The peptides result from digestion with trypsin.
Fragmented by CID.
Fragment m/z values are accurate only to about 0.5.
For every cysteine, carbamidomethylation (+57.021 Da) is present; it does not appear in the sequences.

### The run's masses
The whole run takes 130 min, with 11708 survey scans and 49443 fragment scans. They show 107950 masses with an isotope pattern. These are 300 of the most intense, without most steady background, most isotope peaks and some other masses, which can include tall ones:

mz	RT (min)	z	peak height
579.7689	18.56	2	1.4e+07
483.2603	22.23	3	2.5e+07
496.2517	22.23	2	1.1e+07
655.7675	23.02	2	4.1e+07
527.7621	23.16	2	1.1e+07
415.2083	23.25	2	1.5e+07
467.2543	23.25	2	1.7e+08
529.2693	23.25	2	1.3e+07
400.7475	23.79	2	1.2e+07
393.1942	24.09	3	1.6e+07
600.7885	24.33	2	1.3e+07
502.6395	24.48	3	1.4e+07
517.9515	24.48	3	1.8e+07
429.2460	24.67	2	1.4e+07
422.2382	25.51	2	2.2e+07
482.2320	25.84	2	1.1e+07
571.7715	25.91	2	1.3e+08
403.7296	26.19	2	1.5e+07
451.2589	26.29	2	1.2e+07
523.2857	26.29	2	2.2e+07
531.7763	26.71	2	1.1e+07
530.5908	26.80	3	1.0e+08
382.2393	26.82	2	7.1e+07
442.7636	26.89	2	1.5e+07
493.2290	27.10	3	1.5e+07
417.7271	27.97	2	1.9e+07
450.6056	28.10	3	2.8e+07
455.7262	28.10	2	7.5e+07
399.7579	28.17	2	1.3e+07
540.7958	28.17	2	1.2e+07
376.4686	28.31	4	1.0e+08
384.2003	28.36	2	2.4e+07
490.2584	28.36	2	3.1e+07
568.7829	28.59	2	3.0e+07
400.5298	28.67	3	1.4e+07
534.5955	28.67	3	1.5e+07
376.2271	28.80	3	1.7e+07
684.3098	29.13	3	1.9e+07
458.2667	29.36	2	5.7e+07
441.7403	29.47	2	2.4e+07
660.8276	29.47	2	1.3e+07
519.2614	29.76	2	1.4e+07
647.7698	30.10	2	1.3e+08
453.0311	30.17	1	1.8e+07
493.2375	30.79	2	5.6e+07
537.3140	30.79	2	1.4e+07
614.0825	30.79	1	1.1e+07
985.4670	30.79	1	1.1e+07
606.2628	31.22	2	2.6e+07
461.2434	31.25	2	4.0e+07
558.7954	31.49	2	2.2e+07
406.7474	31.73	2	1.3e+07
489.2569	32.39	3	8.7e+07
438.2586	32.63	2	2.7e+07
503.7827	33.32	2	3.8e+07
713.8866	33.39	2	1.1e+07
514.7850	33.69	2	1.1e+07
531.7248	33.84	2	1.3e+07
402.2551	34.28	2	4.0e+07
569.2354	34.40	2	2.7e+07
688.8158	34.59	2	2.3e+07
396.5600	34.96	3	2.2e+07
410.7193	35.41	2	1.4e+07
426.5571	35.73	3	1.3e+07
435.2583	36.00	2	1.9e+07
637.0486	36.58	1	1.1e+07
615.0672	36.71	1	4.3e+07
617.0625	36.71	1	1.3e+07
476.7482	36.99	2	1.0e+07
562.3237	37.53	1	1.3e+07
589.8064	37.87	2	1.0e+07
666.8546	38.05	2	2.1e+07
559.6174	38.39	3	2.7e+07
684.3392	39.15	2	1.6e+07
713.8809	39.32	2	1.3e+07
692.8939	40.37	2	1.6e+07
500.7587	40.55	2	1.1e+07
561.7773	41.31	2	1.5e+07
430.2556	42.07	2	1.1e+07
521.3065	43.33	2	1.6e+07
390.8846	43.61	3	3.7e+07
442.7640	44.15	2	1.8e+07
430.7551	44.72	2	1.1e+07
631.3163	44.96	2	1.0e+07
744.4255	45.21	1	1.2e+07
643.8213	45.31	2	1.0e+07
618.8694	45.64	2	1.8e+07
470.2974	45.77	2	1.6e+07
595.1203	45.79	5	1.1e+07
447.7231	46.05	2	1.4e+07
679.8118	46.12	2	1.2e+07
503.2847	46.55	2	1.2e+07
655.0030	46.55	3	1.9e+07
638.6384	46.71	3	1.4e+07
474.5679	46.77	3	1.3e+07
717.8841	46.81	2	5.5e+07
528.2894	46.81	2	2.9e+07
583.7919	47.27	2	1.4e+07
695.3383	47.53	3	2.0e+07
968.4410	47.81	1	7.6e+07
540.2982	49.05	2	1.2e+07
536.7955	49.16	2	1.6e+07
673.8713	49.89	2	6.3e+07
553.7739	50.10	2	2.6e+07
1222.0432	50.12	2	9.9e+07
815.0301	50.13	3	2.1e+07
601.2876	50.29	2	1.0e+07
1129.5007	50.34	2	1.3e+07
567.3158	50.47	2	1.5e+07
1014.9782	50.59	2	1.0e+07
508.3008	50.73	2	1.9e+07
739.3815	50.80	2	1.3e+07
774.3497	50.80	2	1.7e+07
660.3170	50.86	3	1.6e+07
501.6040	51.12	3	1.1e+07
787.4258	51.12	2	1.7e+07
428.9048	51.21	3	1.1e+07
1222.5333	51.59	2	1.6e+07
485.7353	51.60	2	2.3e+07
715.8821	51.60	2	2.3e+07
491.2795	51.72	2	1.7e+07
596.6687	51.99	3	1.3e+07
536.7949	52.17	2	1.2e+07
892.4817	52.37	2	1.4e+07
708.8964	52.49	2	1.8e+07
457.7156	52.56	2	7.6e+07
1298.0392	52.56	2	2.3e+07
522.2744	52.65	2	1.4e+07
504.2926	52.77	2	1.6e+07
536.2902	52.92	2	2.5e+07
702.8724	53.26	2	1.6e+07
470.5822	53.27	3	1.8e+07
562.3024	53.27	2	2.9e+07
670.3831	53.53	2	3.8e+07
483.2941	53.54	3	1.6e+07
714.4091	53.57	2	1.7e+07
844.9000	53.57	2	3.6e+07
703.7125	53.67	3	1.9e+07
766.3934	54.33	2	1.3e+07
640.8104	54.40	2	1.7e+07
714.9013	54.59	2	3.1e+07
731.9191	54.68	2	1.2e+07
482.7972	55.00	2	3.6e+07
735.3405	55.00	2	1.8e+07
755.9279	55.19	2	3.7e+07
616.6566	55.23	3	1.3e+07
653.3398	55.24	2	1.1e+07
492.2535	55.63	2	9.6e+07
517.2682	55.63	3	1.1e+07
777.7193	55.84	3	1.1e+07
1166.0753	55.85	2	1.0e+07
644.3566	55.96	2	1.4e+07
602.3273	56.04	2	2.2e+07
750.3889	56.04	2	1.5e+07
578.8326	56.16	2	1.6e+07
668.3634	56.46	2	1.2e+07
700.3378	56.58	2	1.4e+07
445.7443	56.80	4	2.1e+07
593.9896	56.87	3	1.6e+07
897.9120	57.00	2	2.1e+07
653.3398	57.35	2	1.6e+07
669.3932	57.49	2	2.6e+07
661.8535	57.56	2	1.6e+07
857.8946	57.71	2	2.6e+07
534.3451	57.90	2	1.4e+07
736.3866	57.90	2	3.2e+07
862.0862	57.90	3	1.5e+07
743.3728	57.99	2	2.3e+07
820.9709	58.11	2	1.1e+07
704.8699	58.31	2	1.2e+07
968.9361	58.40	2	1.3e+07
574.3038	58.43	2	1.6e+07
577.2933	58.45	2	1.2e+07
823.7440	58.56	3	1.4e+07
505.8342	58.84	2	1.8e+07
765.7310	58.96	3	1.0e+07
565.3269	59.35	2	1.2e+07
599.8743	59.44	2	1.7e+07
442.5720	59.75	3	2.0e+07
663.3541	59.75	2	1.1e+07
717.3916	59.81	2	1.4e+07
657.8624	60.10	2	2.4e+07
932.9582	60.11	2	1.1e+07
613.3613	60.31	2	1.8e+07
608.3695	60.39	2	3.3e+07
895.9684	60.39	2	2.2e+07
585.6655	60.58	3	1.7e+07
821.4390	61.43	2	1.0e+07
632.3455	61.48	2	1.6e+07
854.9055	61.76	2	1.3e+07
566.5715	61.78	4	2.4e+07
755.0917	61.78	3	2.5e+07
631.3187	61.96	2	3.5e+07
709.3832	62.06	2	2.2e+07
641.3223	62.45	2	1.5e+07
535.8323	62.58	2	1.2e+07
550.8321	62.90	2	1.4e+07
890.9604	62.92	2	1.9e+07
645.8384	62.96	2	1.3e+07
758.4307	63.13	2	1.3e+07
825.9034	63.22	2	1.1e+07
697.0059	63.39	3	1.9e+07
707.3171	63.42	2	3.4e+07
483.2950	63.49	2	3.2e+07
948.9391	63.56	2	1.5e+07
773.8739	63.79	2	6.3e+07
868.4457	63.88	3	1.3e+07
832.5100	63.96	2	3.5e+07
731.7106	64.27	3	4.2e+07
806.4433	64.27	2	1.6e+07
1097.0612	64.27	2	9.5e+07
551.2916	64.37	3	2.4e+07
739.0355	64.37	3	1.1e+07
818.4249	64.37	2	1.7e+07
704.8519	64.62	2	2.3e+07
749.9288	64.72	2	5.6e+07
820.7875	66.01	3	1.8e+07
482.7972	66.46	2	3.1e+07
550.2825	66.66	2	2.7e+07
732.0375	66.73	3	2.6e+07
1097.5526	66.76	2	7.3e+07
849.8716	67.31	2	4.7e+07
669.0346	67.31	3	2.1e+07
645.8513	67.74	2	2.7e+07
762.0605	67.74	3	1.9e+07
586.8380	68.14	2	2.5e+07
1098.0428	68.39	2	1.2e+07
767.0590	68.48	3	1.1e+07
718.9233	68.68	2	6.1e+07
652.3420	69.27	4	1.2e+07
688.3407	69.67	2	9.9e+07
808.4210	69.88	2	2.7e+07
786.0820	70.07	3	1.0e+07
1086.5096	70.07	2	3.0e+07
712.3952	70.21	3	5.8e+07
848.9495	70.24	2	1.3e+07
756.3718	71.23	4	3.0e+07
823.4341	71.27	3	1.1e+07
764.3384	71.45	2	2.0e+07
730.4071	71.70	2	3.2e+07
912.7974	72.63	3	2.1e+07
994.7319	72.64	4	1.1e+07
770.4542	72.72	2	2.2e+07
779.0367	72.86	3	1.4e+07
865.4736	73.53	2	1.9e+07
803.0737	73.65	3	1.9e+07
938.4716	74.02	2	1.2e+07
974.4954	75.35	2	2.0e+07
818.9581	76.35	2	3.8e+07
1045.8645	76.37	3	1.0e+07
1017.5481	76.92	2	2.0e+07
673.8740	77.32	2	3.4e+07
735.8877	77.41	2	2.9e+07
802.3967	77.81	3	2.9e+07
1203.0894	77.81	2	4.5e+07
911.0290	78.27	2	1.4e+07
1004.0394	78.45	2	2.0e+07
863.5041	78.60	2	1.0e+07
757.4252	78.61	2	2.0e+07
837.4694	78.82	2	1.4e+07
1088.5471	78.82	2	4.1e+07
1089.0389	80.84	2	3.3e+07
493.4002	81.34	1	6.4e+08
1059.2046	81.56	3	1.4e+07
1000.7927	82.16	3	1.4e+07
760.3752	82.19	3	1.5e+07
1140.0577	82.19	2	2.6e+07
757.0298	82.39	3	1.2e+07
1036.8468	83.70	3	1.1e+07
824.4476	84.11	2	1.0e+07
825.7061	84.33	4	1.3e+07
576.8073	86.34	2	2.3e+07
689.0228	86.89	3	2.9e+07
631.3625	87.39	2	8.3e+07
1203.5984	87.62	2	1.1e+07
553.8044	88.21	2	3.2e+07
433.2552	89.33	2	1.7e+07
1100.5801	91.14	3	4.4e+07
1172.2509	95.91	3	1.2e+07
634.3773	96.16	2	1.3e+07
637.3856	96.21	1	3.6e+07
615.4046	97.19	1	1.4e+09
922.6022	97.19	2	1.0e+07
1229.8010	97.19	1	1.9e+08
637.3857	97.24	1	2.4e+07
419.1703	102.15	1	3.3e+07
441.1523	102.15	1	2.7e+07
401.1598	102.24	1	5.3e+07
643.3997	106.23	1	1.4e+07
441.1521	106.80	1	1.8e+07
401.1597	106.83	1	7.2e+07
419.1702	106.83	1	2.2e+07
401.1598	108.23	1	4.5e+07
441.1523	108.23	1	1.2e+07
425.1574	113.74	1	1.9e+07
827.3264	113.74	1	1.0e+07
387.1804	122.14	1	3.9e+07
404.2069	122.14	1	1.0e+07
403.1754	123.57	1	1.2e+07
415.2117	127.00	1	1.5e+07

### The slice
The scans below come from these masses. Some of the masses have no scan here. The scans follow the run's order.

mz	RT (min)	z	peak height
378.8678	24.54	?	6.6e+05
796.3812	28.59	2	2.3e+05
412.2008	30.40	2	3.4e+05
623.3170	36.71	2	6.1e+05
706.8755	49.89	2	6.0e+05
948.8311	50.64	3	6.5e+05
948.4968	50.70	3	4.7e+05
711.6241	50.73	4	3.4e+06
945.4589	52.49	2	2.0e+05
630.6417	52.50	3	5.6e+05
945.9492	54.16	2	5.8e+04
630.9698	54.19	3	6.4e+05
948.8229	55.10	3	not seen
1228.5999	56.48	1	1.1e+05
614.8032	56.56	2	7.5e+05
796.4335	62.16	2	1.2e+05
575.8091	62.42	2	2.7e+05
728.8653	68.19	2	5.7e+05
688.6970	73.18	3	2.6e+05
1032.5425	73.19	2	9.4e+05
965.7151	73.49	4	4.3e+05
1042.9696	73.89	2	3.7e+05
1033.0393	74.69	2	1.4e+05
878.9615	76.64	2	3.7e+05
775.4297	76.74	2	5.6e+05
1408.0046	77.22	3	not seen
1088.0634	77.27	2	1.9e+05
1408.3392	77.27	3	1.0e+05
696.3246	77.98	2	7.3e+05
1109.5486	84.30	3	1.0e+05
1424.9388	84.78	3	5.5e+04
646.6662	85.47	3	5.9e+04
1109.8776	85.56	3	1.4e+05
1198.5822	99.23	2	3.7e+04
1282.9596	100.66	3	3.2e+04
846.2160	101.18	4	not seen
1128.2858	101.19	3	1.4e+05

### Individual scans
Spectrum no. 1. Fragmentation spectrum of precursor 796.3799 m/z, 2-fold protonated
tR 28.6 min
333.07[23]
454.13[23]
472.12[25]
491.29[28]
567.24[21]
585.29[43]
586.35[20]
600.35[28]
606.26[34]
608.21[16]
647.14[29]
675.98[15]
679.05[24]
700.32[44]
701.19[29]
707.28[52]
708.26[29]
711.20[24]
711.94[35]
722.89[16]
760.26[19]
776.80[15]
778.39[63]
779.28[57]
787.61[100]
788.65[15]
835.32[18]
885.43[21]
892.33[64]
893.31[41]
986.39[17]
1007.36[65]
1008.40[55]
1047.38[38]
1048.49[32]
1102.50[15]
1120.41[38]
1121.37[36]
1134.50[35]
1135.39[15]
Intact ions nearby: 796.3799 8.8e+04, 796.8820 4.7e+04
Interpretation: AVETALDGQTDSASAR (99%)
Fragment assignments:
- 333.07: y3
- 454.13: b5-H2O
- 472.12: b5
- 491.29: y5
- 567.24: b6-H2O
- 585.29: b6
- 586.35: b6 M+1
- 606.26: y6
- 700.32: b7
- 707.28: y7
- 708.26: y7 M+1
- 711.20: y14++
- 787.61: parent-H2O++
- 835.32: y8
- 885.43: b9
- 892.33: y9
- 893.31: y9 M+1
- 986.39: b10
- 1007.36: y10
- 1102.50: y11-H2O
- 1120.41: y11

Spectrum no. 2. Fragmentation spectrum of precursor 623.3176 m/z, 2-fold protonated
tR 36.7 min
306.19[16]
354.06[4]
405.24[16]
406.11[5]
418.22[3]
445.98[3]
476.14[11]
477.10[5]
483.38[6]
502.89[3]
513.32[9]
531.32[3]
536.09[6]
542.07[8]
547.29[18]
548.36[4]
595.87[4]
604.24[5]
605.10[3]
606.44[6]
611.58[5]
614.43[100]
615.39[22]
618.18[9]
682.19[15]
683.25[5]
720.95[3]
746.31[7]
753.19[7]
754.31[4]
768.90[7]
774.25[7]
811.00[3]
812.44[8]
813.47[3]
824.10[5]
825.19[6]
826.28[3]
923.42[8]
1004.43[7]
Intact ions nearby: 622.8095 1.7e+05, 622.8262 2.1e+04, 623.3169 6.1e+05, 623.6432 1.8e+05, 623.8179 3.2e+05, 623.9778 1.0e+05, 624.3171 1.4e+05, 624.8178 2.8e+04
Interpretation: QLEEQAAAVMR (99%)
Fragment assignments:
- 306.19: y2
- 354.06: b3-NH3
- 405.24: y3
- 406.11: y3 M+1
- 476.14: y4
- 502.89: y9++
- 547.29: y5
- 548.36: y5 M+1
- 614.43: parent-H2O++
- 618.18: y6
- 682.19: b6-NH3
- 683.25: b6-NH3 M+1
- 746.31: y7
- 753.19: b7-NH3
- 923.42: b9-NH3
- 1004.43: y9

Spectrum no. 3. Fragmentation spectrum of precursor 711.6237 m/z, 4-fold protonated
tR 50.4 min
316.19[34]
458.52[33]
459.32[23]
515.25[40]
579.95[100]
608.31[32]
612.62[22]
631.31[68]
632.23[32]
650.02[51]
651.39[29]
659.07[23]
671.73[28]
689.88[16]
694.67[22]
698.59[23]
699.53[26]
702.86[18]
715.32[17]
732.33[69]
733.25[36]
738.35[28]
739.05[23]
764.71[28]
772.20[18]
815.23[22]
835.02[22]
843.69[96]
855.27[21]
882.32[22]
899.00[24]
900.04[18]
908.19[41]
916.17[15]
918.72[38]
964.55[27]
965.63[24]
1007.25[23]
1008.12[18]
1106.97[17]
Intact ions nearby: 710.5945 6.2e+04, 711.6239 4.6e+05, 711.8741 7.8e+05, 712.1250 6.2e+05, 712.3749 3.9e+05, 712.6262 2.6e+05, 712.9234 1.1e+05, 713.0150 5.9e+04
Interpretation: SLNDHHVLLEGTLLKPNMVTPGSENK (90%)
Fragment assignments:
- 316.19: y6++
- 515.25: b9++ or b14+++
- 579.95: b10++
- 608.31: b11++
- 631.31: y6
- 632.23: y6 M+1
- 651.39: y12++
- 659.07: b12++
- 715.32: b13++ or y7-NH3
- 732.33: y7
- 733.25: y7 M+1
- 764.71: y14++
- 772.20: b14++
- 815.23: y15++
- 843.69: y16++
- 899.00: y17-H2O++
- 908.19: y17++
- 964.55: y18++
- 1007.25: b18++
- 1106.97: b20++

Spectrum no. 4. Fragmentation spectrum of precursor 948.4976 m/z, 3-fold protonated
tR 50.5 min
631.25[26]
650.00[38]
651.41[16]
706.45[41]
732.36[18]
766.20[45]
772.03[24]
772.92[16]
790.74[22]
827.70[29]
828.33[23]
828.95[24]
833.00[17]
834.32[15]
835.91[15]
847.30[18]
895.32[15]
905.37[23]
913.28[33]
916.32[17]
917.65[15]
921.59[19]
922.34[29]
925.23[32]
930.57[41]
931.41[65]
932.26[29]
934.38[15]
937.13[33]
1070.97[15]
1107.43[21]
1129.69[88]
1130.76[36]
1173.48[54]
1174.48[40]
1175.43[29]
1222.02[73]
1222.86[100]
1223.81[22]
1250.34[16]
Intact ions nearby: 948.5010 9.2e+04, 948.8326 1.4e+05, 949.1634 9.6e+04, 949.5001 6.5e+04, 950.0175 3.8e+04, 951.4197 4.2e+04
The same neutral mass as scan 3, at another charge and at about the same time. Recurring here: scan 3's b14++, b20++, y6, y7 and y12++.
Interpretation: SLNDHHVLLEGTLLKPNMVTPGSENK (60%); else something else (40%)
Fragment assignments:
- 631.25: y6
- 651.41: y12++
- 732.36: y7
- 772.03: b14++
- 835.91: b15++
- 916.32: b8
- 1070.97: y20++
- 1107.43: b20++
- 1173.48: y11
- 1174.48: y11 M+1

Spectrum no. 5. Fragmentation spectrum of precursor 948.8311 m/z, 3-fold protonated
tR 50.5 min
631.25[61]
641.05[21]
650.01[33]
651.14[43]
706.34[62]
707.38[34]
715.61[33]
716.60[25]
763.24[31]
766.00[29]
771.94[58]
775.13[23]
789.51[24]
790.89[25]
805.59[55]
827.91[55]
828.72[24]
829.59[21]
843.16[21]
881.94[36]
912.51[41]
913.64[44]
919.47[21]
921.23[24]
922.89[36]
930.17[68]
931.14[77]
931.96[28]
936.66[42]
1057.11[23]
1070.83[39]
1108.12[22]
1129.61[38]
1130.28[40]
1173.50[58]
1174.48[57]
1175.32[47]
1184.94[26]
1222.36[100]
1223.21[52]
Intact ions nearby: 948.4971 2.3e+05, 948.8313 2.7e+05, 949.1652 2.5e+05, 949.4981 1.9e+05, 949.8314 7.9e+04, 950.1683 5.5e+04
Interpretation: SLNDHHVLLEGTLLKPNMVTPGSENK at M+1 (60%); else something else (40%)
Fragment assignments:
- 631.25: y6
- 715.61: b13++
- 771.94: b14++
- 805.59: y22+++
- 881.94: y24+++
- 1070.83: y20++
- 1173.50: y11

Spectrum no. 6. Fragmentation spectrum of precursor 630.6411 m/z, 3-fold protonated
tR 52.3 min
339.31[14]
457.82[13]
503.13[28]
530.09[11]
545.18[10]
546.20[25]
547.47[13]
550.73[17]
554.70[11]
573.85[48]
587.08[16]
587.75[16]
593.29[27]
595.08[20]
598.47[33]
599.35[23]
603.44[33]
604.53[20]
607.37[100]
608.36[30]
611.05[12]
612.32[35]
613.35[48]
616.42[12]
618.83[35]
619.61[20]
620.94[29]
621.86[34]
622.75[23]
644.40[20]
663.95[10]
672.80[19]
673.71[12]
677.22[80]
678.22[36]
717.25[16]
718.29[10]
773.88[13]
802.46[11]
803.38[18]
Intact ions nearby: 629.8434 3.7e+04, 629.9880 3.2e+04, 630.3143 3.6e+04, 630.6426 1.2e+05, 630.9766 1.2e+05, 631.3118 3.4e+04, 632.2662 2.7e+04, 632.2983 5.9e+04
Interpretation: KTMEINPDNGIMEELR (90%)
Fragment assignments:
- 339.31: y5++
- 546.20: y4
- 550.73: b10++
- 587.08: y10++
- 603.44: b5
- 607.37: b11++
- 644.40: y11++
- 672.80: b12++
- 677.22: y5
- 678.22: y5 M+1
- 717.25: b6
- 718.29: b6 M+1

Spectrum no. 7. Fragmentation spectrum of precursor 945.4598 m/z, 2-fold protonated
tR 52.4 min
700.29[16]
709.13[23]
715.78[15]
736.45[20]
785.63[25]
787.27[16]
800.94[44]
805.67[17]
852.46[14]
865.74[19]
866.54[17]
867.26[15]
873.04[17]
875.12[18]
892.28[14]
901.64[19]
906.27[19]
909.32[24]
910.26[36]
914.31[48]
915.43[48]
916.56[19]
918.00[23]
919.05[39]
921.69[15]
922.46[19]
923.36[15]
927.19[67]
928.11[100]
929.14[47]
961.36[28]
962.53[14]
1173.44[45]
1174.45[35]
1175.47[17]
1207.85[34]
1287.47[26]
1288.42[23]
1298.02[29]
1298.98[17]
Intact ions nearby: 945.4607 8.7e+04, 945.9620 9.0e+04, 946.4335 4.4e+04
Interpretation: KTMEINPDNGIMEELR (60%); else something else (40%)
Fragment assignments:
- 700.29: b6-NH3
- 961.36: y8
- 962.53: y8 M+1
- 1173.44: y10
- 1174.45: y10 M+1
- 1287.47: y11
- 1288.42: y11 M+1

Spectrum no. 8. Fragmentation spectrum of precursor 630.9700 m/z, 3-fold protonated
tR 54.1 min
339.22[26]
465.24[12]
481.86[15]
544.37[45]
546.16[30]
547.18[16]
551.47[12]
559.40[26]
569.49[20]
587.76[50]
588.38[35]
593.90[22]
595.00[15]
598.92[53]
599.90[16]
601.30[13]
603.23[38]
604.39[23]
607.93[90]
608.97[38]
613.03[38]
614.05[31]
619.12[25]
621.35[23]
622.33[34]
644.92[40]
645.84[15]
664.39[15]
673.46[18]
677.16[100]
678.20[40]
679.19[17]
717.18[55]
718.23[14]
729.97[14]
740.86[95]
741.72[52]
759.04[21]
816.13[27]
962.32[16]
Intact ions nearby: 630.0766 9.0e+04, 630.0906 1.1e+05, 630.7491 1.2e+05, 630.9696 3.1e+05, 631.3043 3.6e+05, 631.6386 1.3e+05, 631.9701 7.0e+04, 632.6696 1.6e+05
Compared with scan 6, the neutral mass is about 0.99 Da heavier. Shared peaks include that scan's b5, b6, y4, y5 and y5++.
Interpretation: KTMEINPDN(deam)GIMEELR (85%); else something else (15%)
Fragment assignments:
- 339.22: y5++
- 465.24: b8++
- 481.86: y8++
- 546.16: y4
- 551.47: b10++
- 587.76: y10++
- 603.23: b5
- 607.93: b11++
- 644.92: y11++
- 664.39: b12-H2O++
- 673.46: b12++
- 677.16: y5
- 678.20: y5 M+1
- 717.18: b6
- 718.23: b6 M+1
- 962.32: y8

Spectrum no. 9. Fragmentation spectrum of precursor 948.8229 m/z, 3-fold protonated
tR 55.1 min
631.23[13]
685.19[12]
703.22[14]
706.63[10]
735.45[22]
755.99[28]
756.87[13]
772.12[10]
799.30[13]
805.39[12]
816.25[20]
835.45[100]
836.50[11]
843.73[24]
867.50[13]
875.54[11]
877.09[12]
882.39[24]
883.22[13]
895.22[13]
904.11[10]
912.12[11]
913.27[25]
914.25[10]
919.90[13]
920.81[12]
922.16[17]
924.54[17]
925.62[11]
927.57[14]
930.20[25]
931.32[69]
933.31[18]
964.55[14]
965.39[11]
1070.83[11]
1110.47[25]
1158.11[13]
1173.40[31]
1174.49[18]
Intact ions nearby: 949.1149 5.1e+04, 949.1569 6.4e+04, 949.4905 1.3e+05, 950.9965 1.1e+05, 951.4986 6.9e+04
Interpretation: SLN(deam)DHHVLLEGTLLKPNMVTPGSENK (40%); else SLNDHHVLLEGTLLKPN(deam)MVTPGSENK (5%); else something else (55%)
Fragment assignments for the first candidate:
- 631.23: y6
- 964.55: y18++
- 1070.83: y20++
- 1173.40: y11
- 1174.49: y11 M+1

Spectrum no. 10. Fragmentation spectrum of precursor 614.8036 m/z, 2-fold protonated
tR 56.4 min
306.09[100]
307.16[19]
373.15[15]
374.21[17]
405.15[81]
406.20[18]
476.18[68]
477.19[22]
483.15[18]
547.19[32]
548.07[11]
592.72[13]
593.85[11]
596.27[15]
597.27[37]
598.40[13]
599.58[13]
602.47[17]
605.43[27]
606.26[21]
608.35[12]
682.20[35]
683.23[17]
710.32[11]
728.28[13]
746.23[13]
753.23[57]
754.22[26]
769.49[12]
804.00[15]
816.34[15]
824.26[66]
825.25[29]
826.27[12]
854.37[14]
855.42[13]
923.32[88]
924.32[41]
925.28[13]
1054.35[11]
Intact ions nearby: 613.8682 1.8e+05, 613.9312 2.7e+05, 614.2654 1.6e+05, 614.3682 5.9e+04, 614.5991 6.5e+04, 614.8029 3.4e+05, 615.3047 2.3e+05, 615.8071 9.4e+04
Compared with scan 2, this peptide measures about 17.03 Da lighter. Recurring here: that scan's y2, y3, y4, y5 and y7.
Interpretation: (pyro)-QLEEQAAAVMR (99%)
Fragment assignments:
- 306.09: y2
- 405.15: y3
- 406.20: y3 M+1
- 476.18: y4
- 477.19: y4 M+1
- 483.15: b4
- 547.19: y5
- 548.07: y5 M+1
- 682.20: b6
- 683.23: b6 M+1
- 728.28: y7-H2O
- 746.23: y7
- 753.23: b7
- 754.22: b7 M+1
- 824.26: b8
- 825.25: b8 M+1
- 923.32: b9
- 924.32: b9 M+1
- 1054.35: b10

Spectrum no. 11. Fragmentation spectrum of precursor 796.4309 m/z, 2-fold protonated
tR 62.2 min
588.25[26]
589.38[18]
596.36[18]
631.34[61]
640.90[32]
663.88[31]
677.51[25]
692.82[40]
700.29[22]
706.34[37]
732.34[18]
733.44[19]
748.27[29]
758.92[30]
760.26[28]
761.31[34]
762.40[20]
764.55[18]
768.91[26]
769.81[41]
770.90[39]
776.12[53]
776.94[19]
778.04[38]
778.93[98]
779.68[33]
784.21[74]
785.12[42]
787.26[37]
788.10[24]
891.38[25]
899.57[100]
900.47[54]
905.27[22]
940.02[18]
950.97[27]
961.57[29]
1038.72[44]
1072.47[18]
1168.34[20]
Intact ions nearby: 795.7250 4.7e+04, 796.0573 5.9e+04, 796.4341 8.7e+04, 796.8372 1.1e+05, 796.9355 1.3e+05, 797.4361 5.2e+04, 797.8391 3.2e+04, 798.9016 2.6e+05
Interpretation: KFEDLNLTEELLK (90%)
Fragment assignments:
- 631.34: y5
- 732.34: y6
- 787.26: parent-H2O++
- 961.57: b8
- 1072.47: b9-H2O or y9

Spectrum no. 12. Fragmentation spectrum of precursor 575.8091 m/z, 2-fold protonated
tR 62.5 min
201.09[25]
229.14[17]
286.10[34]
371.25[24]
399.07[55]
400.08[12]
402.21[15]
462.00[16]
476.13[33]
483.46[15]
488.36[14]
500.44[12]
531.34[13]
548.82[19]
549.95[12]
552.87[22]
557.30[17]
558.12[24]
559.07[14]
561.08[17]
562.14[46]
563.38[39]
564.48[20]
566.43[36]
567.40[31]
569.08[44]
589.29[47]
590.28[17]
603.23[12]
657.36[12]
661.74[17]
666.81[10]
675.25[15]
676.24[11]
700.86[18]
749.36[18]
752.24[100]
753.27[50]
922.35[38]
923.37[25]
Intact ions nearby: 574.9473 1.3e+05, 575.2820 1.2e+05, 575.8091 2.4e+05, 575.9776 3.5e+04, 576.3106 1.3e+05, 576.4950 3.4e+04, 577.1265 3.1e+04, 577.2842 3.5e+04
Interpretation: DLGLYLDVSR (99%)
Fragment assignments:
- 201.09: a2
- 229.14: b2
- 286.10: b3
- 399.07: b4
- 400.08: b4 M+1
- 476.13: y4
- 562.14: b5
- 566.43: parent-H2O++
- 589.29: y5
- 590.28: y5 M+1
- 675.25: b6
- 752.24: y6
- 753.27: y6 M+1
- 922.35: y8
- 923.37: y8 M+1

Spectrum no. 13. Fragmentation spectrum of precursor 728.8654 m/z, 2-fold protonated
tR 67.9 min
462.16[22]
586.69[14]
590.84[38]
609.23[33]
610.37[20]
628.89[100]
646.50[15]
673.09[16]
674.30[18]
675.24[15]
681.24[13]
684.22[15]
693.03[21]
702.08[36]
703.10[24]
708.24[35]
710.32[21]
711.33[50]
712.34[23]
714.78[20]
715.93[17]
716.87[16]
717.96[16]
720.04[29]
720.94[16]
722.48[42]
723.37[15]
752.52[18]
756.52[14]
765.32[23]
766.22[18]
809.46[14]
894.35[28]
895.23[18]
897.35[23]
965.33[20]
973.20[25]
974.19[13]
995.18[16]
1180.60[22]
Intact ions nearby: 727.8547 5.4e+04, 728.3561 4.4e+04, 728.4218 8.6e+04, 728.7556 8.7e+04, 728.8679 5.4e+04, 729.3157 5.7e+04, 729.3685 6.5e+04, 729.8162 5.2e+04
Interpretation: FASWAEGVFSTVR (99%)
Fragment assignments:
- 462.16: y4
- 609.23: y5
- 708.24: y6
- 720.04: parent-H2O++
- 765.32: y7
- 894.35: y8
- 895.23: y8 M+1
- 965.33: y9

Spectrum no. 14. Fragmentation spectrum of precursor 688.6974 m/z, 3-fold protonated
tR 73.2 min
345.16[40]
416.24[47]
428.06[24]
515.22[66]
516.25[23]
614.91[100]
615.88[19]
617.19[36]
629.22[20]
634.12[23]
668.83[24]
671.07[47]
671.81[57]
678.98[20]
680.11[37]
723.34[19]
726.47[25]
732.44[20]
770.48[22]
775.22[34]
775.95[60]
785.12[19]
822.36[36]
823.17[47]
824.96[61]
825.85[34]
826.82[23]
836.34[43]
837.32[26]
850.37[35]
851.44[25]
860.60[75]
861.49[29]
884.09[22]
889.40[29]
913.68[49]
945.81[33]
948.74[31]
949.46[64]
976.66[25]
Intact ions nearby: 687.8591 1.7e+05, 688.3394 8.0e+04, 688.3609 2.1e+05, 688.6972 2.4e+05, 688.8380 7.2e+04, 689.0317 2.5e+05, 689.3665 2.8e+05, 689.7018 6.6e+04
Interpretation: LYGEFLINAQGEDVVAGIR (90%)
Fragment assignments:
- 345.16: y3
- 416.24: y4
- 515.22: y5
- 516.25: y5 M+1
- 614.91: y12++
- 668.83: b12++
- 671.81: y13++
- 723.34: b6
- 775.22: b14++
- 824.96: b15++
- 836.34: b7
- 837.32: b7 M+1
- 860.60: b16++
- 889.40: b17++
- 945.81: b18++

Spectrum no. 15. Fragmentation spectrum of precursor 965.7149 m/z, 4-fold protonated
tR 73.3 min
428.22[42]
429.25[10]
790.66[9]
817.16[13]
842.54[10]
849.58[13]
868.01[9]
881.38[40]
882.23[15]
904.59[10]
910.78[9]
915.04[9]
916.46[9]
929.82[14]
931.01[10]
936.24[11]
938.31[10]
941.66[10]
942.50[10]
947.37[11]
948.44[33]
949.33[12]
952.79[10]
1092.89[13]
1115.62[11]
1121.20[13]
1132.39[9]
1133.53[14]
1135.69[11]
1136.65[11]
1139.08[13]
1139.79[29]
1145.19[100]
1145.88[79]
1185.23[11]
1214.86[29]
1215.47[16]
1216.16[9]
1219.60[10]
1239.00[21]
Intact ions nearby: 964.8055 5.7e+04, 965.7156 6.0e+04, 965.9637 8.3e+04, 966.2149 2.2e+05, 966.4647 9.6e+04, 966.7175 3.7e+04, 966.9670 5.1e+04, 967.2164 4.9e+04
Interpretation: unknown

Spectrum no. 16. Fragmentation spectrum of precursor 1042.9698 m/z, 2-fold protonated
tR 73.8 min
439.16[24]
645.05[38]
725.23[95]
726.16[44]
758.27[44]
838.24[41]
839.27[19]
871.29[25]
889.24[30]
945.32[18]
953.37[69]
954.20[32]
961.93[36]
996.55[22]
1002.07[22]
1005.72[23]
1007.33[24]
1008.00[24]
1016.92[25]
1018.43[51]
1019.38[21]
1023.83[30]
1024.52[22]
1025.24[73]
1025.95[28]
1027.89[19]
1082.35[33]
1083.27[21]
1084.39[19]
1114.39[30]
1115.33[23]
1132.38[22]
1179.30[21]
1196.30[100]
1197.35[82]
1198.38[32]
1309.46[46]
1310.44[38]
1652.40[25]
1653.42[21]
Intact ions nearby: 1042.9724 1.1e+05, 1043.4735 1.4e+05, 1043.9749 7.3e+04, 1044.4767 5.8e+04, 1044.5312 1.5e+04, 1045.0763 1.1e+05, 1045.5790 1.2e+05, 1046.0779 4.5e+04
Interpretation: EFGVDDLLNEDLGNDYEK (90%)
Fragment assignments:
- 439.16: y3
- 645.05: b6-H2O
- 725.23: y6
- 726.16: y6 M+1
- 758.27: b7-H2O
- 838.24: y7
- 839.27: y7 M+1
- 871.29: b8-H2O
- 889.24: b8
- 953.37: y8
- 954.20: y8 M+1
- 1082.35: y9
- 1083.27: y9 M+1
- 1114.39: b10-H2O
- 1132.38: b10
- 1179.30: y10-NH3
- 1196.30: y10
- 1197.35: y10 M+1
- 1309.46: y11
- 1310.44: y11 M+1
- 1652.40: y14
- 1653.42: y14 M+1

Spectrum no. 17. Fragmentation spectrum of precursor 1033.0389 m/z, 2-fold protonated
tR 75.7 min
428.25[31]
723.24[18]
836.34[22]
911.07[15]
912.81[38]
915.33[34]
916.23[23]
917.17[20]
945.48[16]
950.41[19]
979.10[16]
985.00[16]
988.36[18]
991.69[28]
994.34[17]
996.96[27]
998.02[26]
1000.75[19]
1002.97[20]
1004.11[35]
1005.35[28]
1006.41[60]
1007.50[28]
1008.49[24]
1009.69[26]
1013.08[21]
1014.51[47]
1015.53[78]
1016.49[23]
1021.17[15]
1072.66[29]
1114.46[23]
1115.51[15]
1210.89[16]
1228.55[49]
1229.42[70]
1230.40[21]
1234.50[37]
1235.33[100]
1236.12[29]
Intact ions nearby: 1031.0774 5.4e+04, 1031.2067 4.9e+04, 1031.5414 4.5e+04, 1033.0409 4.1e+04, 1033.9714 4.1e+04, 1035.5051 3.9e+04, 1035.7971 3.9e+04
Interpretation: unknown

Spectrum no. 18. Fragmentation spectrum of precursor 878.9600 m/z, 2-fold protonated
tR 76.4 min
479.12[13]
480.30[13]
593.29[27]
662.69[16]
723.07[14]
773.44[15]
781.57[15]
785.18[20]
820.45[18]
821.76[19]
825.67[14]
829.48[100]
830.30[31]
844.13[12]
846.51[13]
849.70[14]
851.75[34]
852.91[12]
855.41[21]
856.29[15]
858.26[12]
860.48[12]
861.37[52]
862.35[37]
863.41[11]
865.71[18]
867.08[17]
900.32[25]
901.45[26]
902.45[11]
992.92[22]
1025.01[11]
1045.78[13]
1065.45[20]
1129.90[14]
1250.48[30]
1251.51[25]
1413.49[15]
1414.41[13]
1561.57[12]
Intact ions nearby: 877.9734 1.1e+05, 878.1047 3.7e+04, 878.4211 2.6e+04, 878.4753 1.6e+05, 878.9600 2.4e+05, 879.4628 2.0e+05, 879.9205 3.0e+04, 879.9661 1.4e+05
Interpretation: VPFYGQTLEELGLYK (99%)
Fragment assignments:
- 479.12: a4
- 480.30: y4
- 593.29: y5
- 820.45: y14-H2O++
- 829.48: y14++
- 851.75: y7
- 852.91: y7 M+1
- 1065.45: y9
- 1250.48: y11
- 1251.51: y11 M+1
- 1413.49: y12
- 1414.41: y12 M+1

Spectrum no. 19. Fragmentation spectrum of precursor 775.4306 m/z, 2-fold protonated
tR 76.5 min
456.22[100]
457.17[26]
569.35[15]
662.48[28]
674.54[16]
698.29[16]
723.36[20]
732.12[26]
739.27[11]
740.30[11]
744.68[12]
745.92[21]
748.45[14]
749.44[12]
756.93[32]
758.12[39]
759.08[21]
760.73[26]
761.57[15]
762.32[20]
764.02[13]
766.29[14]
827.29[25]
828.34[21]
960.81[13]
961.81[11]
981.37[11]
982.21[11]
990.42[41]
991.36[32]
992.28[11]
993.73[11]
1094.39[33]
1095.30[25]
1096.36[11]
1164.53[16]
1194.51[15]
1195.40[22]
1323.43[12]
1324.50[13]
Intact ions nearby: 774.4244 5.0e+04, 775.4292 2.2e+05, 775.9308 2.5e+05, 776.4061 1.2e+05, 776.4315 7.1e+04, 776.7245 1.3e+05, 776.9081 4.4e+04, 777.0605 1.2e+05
Interpretation: LLEGFYEELPLVK (99%)
Fragment assignments:
- 456.22: y4
- 457.17: y4 M+1
- 569.35: y5 or y9++
- 662.48: y11++
- 698.29: y6
- 723.36: b6
- 766.29: parent-H2O++
- 827.29: y7
- 981.37: b8
- 990.42: y8
- 991.36: y8 M+1
- 1094.39: b9
- 1095.30: b9 M+1
- 1194.51: y10
- 1323.43: y11

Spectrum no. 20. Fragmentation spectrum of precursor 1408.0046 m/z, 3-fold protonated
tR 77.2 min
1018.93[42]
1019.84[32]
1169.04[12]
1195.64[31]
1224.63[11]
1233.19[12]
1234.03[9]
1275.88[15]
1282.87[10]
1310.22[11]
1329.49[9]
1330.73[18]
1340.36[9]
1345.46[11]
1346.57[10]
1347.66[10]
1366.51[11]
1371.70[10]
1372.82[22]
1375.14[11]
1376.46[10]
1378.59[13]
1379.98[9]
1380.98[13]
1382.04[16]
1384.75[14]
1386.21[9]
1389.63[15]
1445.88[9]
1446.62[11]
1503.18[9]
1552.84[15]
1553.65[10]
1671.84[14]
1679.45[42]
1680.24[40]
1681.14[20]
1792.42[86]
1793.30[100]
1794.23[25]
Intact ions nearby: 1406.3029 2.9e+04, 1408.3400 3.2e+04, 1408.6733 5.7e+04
Interpretation: MTFEEPEPGVTIVNLVQSNVPEEDRYGNETVVENTER at M+1 (60%); else something else (40%)
Fragment assignments:
- 1018.93: y17++
- 1169.04: y20++
- 1195.64: y32+++
- 1233.19: y21++
- 1282.87: y22++
- 1445.88: y25++
- 1552.84: y27++
- 1679.45: y30++
- 1792.42: y32++

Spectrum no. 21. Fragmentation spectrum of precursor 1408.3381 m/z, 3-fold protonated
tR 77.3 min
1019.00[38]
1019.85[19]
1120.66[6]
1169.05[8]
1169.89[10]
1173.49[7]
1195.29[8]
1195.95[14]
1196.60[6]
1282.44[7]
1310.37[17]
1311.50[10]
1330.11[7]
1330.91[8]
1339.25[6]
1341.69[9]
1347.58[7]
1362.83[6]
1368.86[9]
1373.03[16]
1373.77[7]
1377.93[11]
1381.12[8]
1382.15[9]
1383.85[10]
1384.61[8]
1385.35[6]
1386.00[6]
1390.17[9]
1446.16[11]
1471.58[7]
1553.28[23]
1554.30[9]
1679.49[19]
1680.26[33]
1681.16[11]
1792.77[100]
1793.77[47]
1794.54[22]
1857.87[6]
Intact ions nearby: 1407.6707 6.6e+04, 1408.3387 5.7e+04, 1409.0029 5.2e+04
Interpretation: MTFEEPEPGVTIVN(deam)LVQSNVPEEDRYGNETVVENTER at M+1 (65%); else MTFEEPEPGVTIVNLVQSNVPEEDRYGNETVVENTER at M+2 (15%); else something else (20%)
Fragment assignments for the first candidate:
- 1019.00: y17++
- 1169.05: y20++
- 1173.49: y10-NH3
- 1195.95: y32+++
- 1282.44: y22++
- 1330.11: y23-H2O++
- 1330.91: y35+++ or y23-NH3++
- 1339.25: y23++
- 1446.16: y25++
- 1553.28: y27++
- 1680.26: y30++
- 1792.77: y32++

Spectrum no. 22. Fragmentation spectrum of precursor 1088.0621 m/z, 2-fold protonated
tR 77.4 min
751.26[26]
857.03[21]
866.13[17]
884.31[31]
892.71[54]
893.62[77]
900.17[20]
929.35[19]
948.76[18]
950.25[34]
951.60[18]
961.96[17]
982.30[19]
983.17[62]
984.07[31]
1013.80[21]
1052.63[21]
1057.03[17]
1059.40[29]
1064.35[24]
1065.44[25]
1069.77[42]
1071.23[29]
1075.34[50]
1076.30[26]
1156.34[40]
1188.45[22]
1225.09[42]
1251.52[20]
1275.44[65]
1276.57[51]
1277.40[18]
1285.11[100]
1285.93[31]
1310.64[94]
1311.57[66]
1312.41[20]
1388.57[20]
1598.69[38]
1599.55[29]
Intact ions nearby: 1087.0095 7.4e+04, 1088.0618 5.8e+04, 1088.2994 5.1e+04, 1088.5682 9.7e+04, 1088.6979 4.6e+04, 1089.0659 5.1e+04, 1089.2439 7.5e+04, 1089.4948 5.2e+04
Interpretation: none found

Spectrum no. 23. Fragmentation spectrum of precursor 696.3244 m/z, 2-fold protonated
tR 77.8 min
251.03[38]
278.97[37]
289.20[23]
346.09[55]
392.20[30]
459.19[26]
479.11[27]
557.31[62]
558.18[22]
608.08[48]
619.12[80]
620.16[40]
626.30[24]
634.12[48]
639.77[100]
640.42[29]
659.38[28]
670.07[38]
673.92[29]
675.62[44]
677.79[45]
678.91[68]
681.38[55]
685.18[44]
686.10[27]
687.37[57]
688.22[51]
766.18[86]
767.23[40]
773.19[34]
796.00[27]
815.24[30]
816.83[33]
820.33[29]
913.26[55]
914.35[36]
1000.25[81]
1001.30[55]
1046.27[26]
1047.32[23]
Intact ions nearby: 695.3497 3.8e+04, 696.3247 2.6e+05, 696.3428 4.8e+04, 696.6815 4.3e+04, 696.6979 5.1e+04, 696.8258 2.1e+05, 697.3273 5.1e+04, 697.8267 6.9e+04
Interpretation: DYLSFFCLGNR (99%)
Fragment assignments:
- 251.03: a2
- 278.97: b2
- 289.20: y2
- 346.09: y3
- 392.20: b3
- 459.19: y4
- 479.11: b4
- 557.31: y9++
- 608.08: b5-H2O
- 619.12: y5
- 620.16: y5 M+1
- 626.30: b5
- 687.37: parent-H2O++
- 766.18: y6
- 767.23: y6 M+1
- 773.19: b6
- 913.26: y7
- 914.35: y7 M+1
- 1000.25: y8
- 1001.30: y8 M+1
- 1046.27: b8

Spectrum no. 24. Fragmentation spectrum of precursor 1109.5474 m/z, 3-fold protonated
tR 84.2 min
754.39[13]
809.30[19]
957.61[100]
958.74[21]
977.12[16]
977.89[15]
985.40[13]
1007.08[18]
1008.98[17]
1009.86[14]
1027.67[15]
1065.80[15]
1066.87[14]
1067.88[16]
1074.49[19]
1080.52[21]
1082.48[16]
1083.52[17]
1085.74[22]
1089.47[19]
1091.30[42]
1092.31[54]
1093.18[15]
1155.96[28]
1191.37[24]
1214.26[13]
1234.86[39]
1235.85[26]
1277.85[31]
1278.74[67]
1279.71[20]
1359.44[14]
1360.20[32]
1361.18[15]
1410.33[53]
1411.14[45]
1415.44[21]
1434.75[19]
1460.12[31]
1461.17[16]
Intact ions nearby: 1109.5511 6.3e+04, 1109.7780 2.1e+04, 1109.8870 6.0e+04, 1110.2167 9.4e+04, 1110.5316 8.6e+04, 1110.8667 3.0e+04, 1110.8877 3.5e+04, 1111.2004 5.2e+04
Interpretation: GFGFVTYSSAEEVNNAIESLDGVDLNGRPIR (90%)
Fragment assignments:
- 754.39: b7-H2O
- 977.12: y18++
- 1091.30: y20++
- 1155.96: y21++
- 1191.37: y22++
- 1234.86: y23++
- 1277.85: y24++
- 1410.33: y26++
- 1460.12: y27++

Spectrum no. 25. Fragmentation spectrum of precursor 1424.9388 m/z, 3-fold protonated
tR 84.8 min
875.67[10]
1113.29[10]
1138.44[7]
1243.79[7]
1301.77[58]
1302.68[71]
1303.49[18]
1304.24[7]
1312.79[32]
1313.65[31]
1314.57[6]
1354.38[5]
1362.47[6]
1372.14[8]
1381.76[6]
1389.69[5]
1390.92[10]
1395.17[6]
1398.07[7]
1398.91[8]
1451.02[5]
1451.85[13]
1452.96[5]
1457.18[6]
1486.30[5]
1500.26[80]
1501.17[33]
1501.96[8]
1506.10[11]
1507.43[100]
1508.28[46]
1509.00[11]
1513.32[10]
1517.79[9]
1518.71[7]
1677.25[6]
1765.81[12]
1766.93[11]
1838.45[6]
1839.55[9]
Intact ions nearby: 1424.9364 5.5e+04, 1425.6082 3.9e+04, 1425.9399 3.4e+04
Interpretation: no reliable match

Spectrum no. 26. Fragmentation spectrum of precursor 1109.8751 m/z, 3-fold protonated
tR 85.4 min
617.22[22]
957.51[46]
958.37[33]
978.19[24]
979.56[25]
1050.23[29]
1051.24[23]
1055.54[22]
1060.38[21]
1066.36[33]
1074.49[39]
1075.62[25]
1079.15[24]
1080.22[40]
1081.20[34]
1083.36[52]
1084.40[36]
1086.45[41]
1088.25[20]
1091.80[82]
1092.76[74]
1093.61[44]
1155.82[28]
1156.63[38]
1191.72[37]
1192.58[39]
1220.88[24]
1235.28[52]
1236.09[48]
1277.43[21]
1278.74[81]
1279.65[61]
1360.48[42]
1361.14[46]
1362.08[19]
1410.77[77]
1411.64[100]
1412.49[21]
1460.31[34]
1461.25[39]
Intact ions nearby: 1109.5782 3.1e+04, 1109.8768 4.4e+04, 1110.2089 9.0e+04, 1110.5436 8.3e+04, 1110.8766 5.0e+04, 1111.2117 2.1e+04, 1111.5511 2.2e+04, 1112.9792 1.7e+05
Compared with scan 24, the neutral mass is about 0.98 Da heavier. Shared peaks include scan 24's y20++, y22++, y23++, y26++ and y27++.
Interpretation: GFGFVTYSSAEEVNNAIESLDGVDLN(deam)GRPIR (60%); else GFGFVTYSSAEEVNN(deam)AIESLDGVDLNGRPIR (5%); else GFGFVTYSSAEEVN(deam)NAIESLDGVDLNGRPIR (5%); else something else (30%)
Fragment assignments for the first candidate:
- 1091.80: y20++
- 1191.72: y22++
- 1235.28: y23++
- 1278.74: y24++
- 1360.48: y25++
- 1410.77: y26++
- 1460.31: y27++

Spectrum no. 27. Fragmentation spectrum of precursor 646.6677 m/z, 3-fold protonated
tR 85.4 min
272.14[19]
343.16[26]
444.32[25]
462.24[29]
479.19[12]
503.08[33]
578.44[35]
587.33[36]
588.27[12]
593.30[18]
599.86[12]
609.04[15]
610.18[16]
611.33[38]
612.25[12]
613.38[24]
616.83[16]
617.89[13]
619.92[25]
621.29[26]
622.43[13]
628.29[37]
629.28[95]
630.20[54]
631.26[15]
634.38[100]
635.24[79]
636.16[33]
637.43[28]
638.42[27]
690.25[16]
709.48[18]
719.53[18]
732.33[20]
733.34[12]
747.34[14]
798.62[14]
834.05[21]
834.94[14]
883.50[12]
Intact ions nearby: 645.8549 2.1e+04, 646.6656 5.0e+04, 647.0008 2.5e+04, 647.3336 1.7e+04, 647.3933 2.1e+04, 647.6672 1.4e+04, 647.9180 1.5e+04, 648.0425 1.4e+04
Interpretation: no peptide assigned

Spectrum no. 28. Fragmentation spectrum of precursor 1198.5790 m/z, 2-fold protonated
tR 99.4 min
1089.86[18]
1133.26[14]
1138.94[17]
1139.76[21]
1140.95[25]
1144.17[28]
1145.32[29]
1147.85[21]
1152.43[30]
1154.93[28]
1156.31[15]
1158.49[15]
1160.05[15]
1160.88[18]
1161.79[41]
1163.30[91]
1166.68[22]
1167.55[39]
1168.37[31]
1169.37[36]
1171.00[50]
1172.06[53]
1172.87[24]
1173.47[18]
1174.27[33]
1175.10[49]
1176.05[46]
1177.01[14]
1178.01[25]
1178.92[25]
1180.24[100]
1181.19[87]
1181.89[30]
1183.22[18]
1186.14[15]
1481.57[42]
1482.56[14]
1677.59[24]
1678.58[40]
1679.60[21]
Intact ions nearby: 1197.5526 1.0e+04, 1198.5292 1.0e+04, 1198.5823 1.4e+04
Interpretation: DSSSIPYVAESKLADDGNSERR (25%); else DVFNELPDEFGAEVNQLMSLK at M+1 (10%); else DVFNELPDEFGAEVNQLMSIK at M+1 (10%); else DVFNELPDEFGAEVN(deam)QLMSLK (10%); else something else (45%)
Fragment assignments for the first candidate: none

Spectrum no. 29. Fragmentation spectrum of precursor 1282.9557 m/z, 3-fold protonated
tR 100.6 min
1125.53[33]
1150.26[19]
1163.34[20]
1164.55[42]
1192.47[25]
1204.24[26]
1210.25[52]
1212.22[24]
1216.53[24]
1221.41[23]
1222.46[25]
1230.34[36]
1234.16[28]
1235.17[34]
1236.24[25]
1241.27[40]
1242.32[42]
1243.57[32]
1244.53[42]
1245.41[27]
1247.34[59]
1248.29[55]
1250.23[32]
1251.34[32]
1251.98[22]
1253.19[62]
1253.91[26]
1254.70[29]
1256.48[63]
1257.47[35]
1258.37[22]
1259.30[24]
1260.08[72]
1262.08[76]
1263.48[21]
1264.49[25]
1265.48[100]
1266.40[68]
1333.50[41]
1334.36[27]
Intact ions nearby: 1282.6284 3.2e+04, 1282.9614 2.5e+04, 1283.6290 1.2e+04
Interpretation: no confident match

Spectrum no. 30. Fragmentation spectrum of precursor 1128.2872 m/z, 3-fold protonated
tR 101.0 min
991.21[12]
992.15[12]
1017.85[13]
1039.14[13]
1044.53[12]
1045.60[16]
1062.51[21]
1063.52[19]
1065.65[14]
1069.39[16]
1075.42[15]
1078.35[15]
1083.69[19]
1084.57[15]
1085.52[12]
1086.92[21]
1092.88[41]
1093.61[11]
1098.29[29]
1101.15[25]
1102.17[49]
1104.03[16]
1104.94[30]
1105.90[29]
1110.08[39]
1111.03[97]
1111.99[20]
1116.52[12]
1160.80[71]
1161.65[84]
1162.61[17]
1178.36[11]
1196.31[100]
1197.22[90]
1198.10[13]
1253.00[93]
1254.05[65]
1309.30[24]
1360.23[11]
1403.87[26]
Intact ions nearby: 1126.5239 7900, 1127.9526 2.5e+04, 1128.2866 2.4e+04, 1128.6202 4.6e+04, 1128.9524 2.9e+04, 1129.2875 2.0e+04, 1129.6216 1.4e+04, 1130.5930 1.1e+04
Interpretation: VVSQYSTLLAPLAVDAVLSVVDPAKPDMVDLR at M+1 (60%); else something else (40%)
Fragment assignments:
- 1044.53: y9
- 1045.60: b10-NH3
- 1062.51: b10
- 1160.80: y22++
- 1196.31: y23++
- 1253.00: y24++

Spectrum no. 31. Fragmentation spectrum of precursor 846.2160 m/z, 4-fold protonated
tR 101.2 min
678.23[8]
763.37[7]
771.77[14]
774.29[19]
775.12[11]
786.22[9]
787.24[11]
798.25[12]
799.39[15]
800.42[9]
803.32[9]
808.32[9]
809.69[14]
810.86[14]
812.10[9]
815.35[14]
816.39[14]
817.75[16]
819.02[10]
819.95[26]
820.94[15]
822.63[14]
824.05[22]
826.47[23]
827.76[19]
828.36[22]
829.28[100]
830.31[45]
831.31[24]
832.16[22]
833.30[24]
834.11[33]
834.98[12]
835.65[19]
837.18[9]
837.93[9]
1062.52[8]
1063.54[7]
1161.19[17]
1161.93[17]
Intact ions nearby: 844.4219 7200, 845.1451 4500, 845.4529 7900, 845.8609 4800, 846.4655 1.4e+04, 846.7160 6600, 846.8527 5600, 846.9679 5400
Interpretation: VVSQYSTLLAPLAVDAVLSVVDPAKPDMVDLR (60%); else something else (40%)
Fragment assignments:
- 678.23: y12++
- 828.36: y7-NH3 or y15++
- 1062.52: b10

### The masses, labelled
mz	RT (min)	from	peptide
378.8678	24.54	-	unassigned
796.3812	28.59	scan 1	AVETALDGQTDSASAR
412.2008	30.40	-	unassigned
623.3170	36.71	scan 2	QLEEQAAAVMR
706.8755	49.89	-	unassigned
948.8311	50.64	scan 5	SLNDHHVLLEGTLLKPNMVTPGSENK at M+1 (uncertain)
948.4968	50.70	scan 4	SLNDHHVLLEGTLLKPNMVTPGSENK (uncertain)
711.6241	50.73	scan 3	SLNDHHVLLEGTLLKPNMVTPGSENK
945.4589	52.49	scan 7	KTMEINPDNGIMEELR (uncertain)
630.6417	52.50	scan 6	KTMEINPDNGIMEELR
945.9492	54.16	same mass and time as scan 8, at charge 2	KTMEINPDN(deam)GIMEELR
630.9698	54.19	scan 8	KTMEINPDN(deam)GIMEELR
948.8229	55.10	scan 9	SLN(deam)DHHVLLEGTLLKPNMVTPGSENK (only a guess)
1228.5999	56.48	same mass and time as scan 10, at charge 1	(pyro)-QLEEQAAAVMR
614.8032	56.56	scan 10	(pyro)-QLEEQAAAVMR
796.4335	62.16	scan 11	KFEDLNLTEELLK
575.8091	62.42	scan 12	DLGLYLDVSR
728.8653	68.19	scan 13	FASWAEGVFSTVR
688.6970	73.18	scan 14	LYGEFLINAQGEDVVAGIR
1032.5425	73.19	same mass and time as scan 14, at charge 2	LYGEFLINAQGEDVVAGIR
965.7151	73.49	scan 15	unassigned
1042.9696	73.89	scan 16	EFGVDDLLNEDLGNDYEK
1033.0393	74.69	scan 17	unassigned
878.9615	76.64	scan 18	VPFYGQTLEELGLYK
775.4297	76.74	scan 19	LLEGFYEELPLVK
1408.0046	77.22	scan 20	MTFEEPEPGVTIVNLVQSNVPEEDRYGNETVVENTER at M+1 (uncertain)
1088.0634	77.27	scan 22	unassigned
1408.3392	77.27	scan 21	MTFEEPEPGVTIVN(deam)LVQSNVPEEDRYGNETVVENTER at M+1 (uncertain)
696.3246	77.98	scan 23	DYLSFFCLGNR
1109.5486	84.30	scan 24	GFGFVTYSSAEEVNNAIESLDGVDLNGRPIR
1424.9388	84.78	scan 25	unassigned
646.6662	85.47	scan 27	unassigned
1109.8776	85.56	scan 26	GFGFVTYSSAEEVNNAIESLDGVDLN(deam)GRPIR (uncertain)
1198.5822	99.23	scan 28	DSSSIPYVAESKLADDGNSERR (only a guess)
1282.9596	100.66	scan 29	unassigned
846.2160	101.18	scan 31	VVSQYSTLLAPLAVDAVLSVVDPAKPDMVDLR (uncertain)
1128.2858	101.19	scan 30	VVSQYSTLLAPLAVDAVLSVVDPAKPDMVDLR at M+1 (uncertain)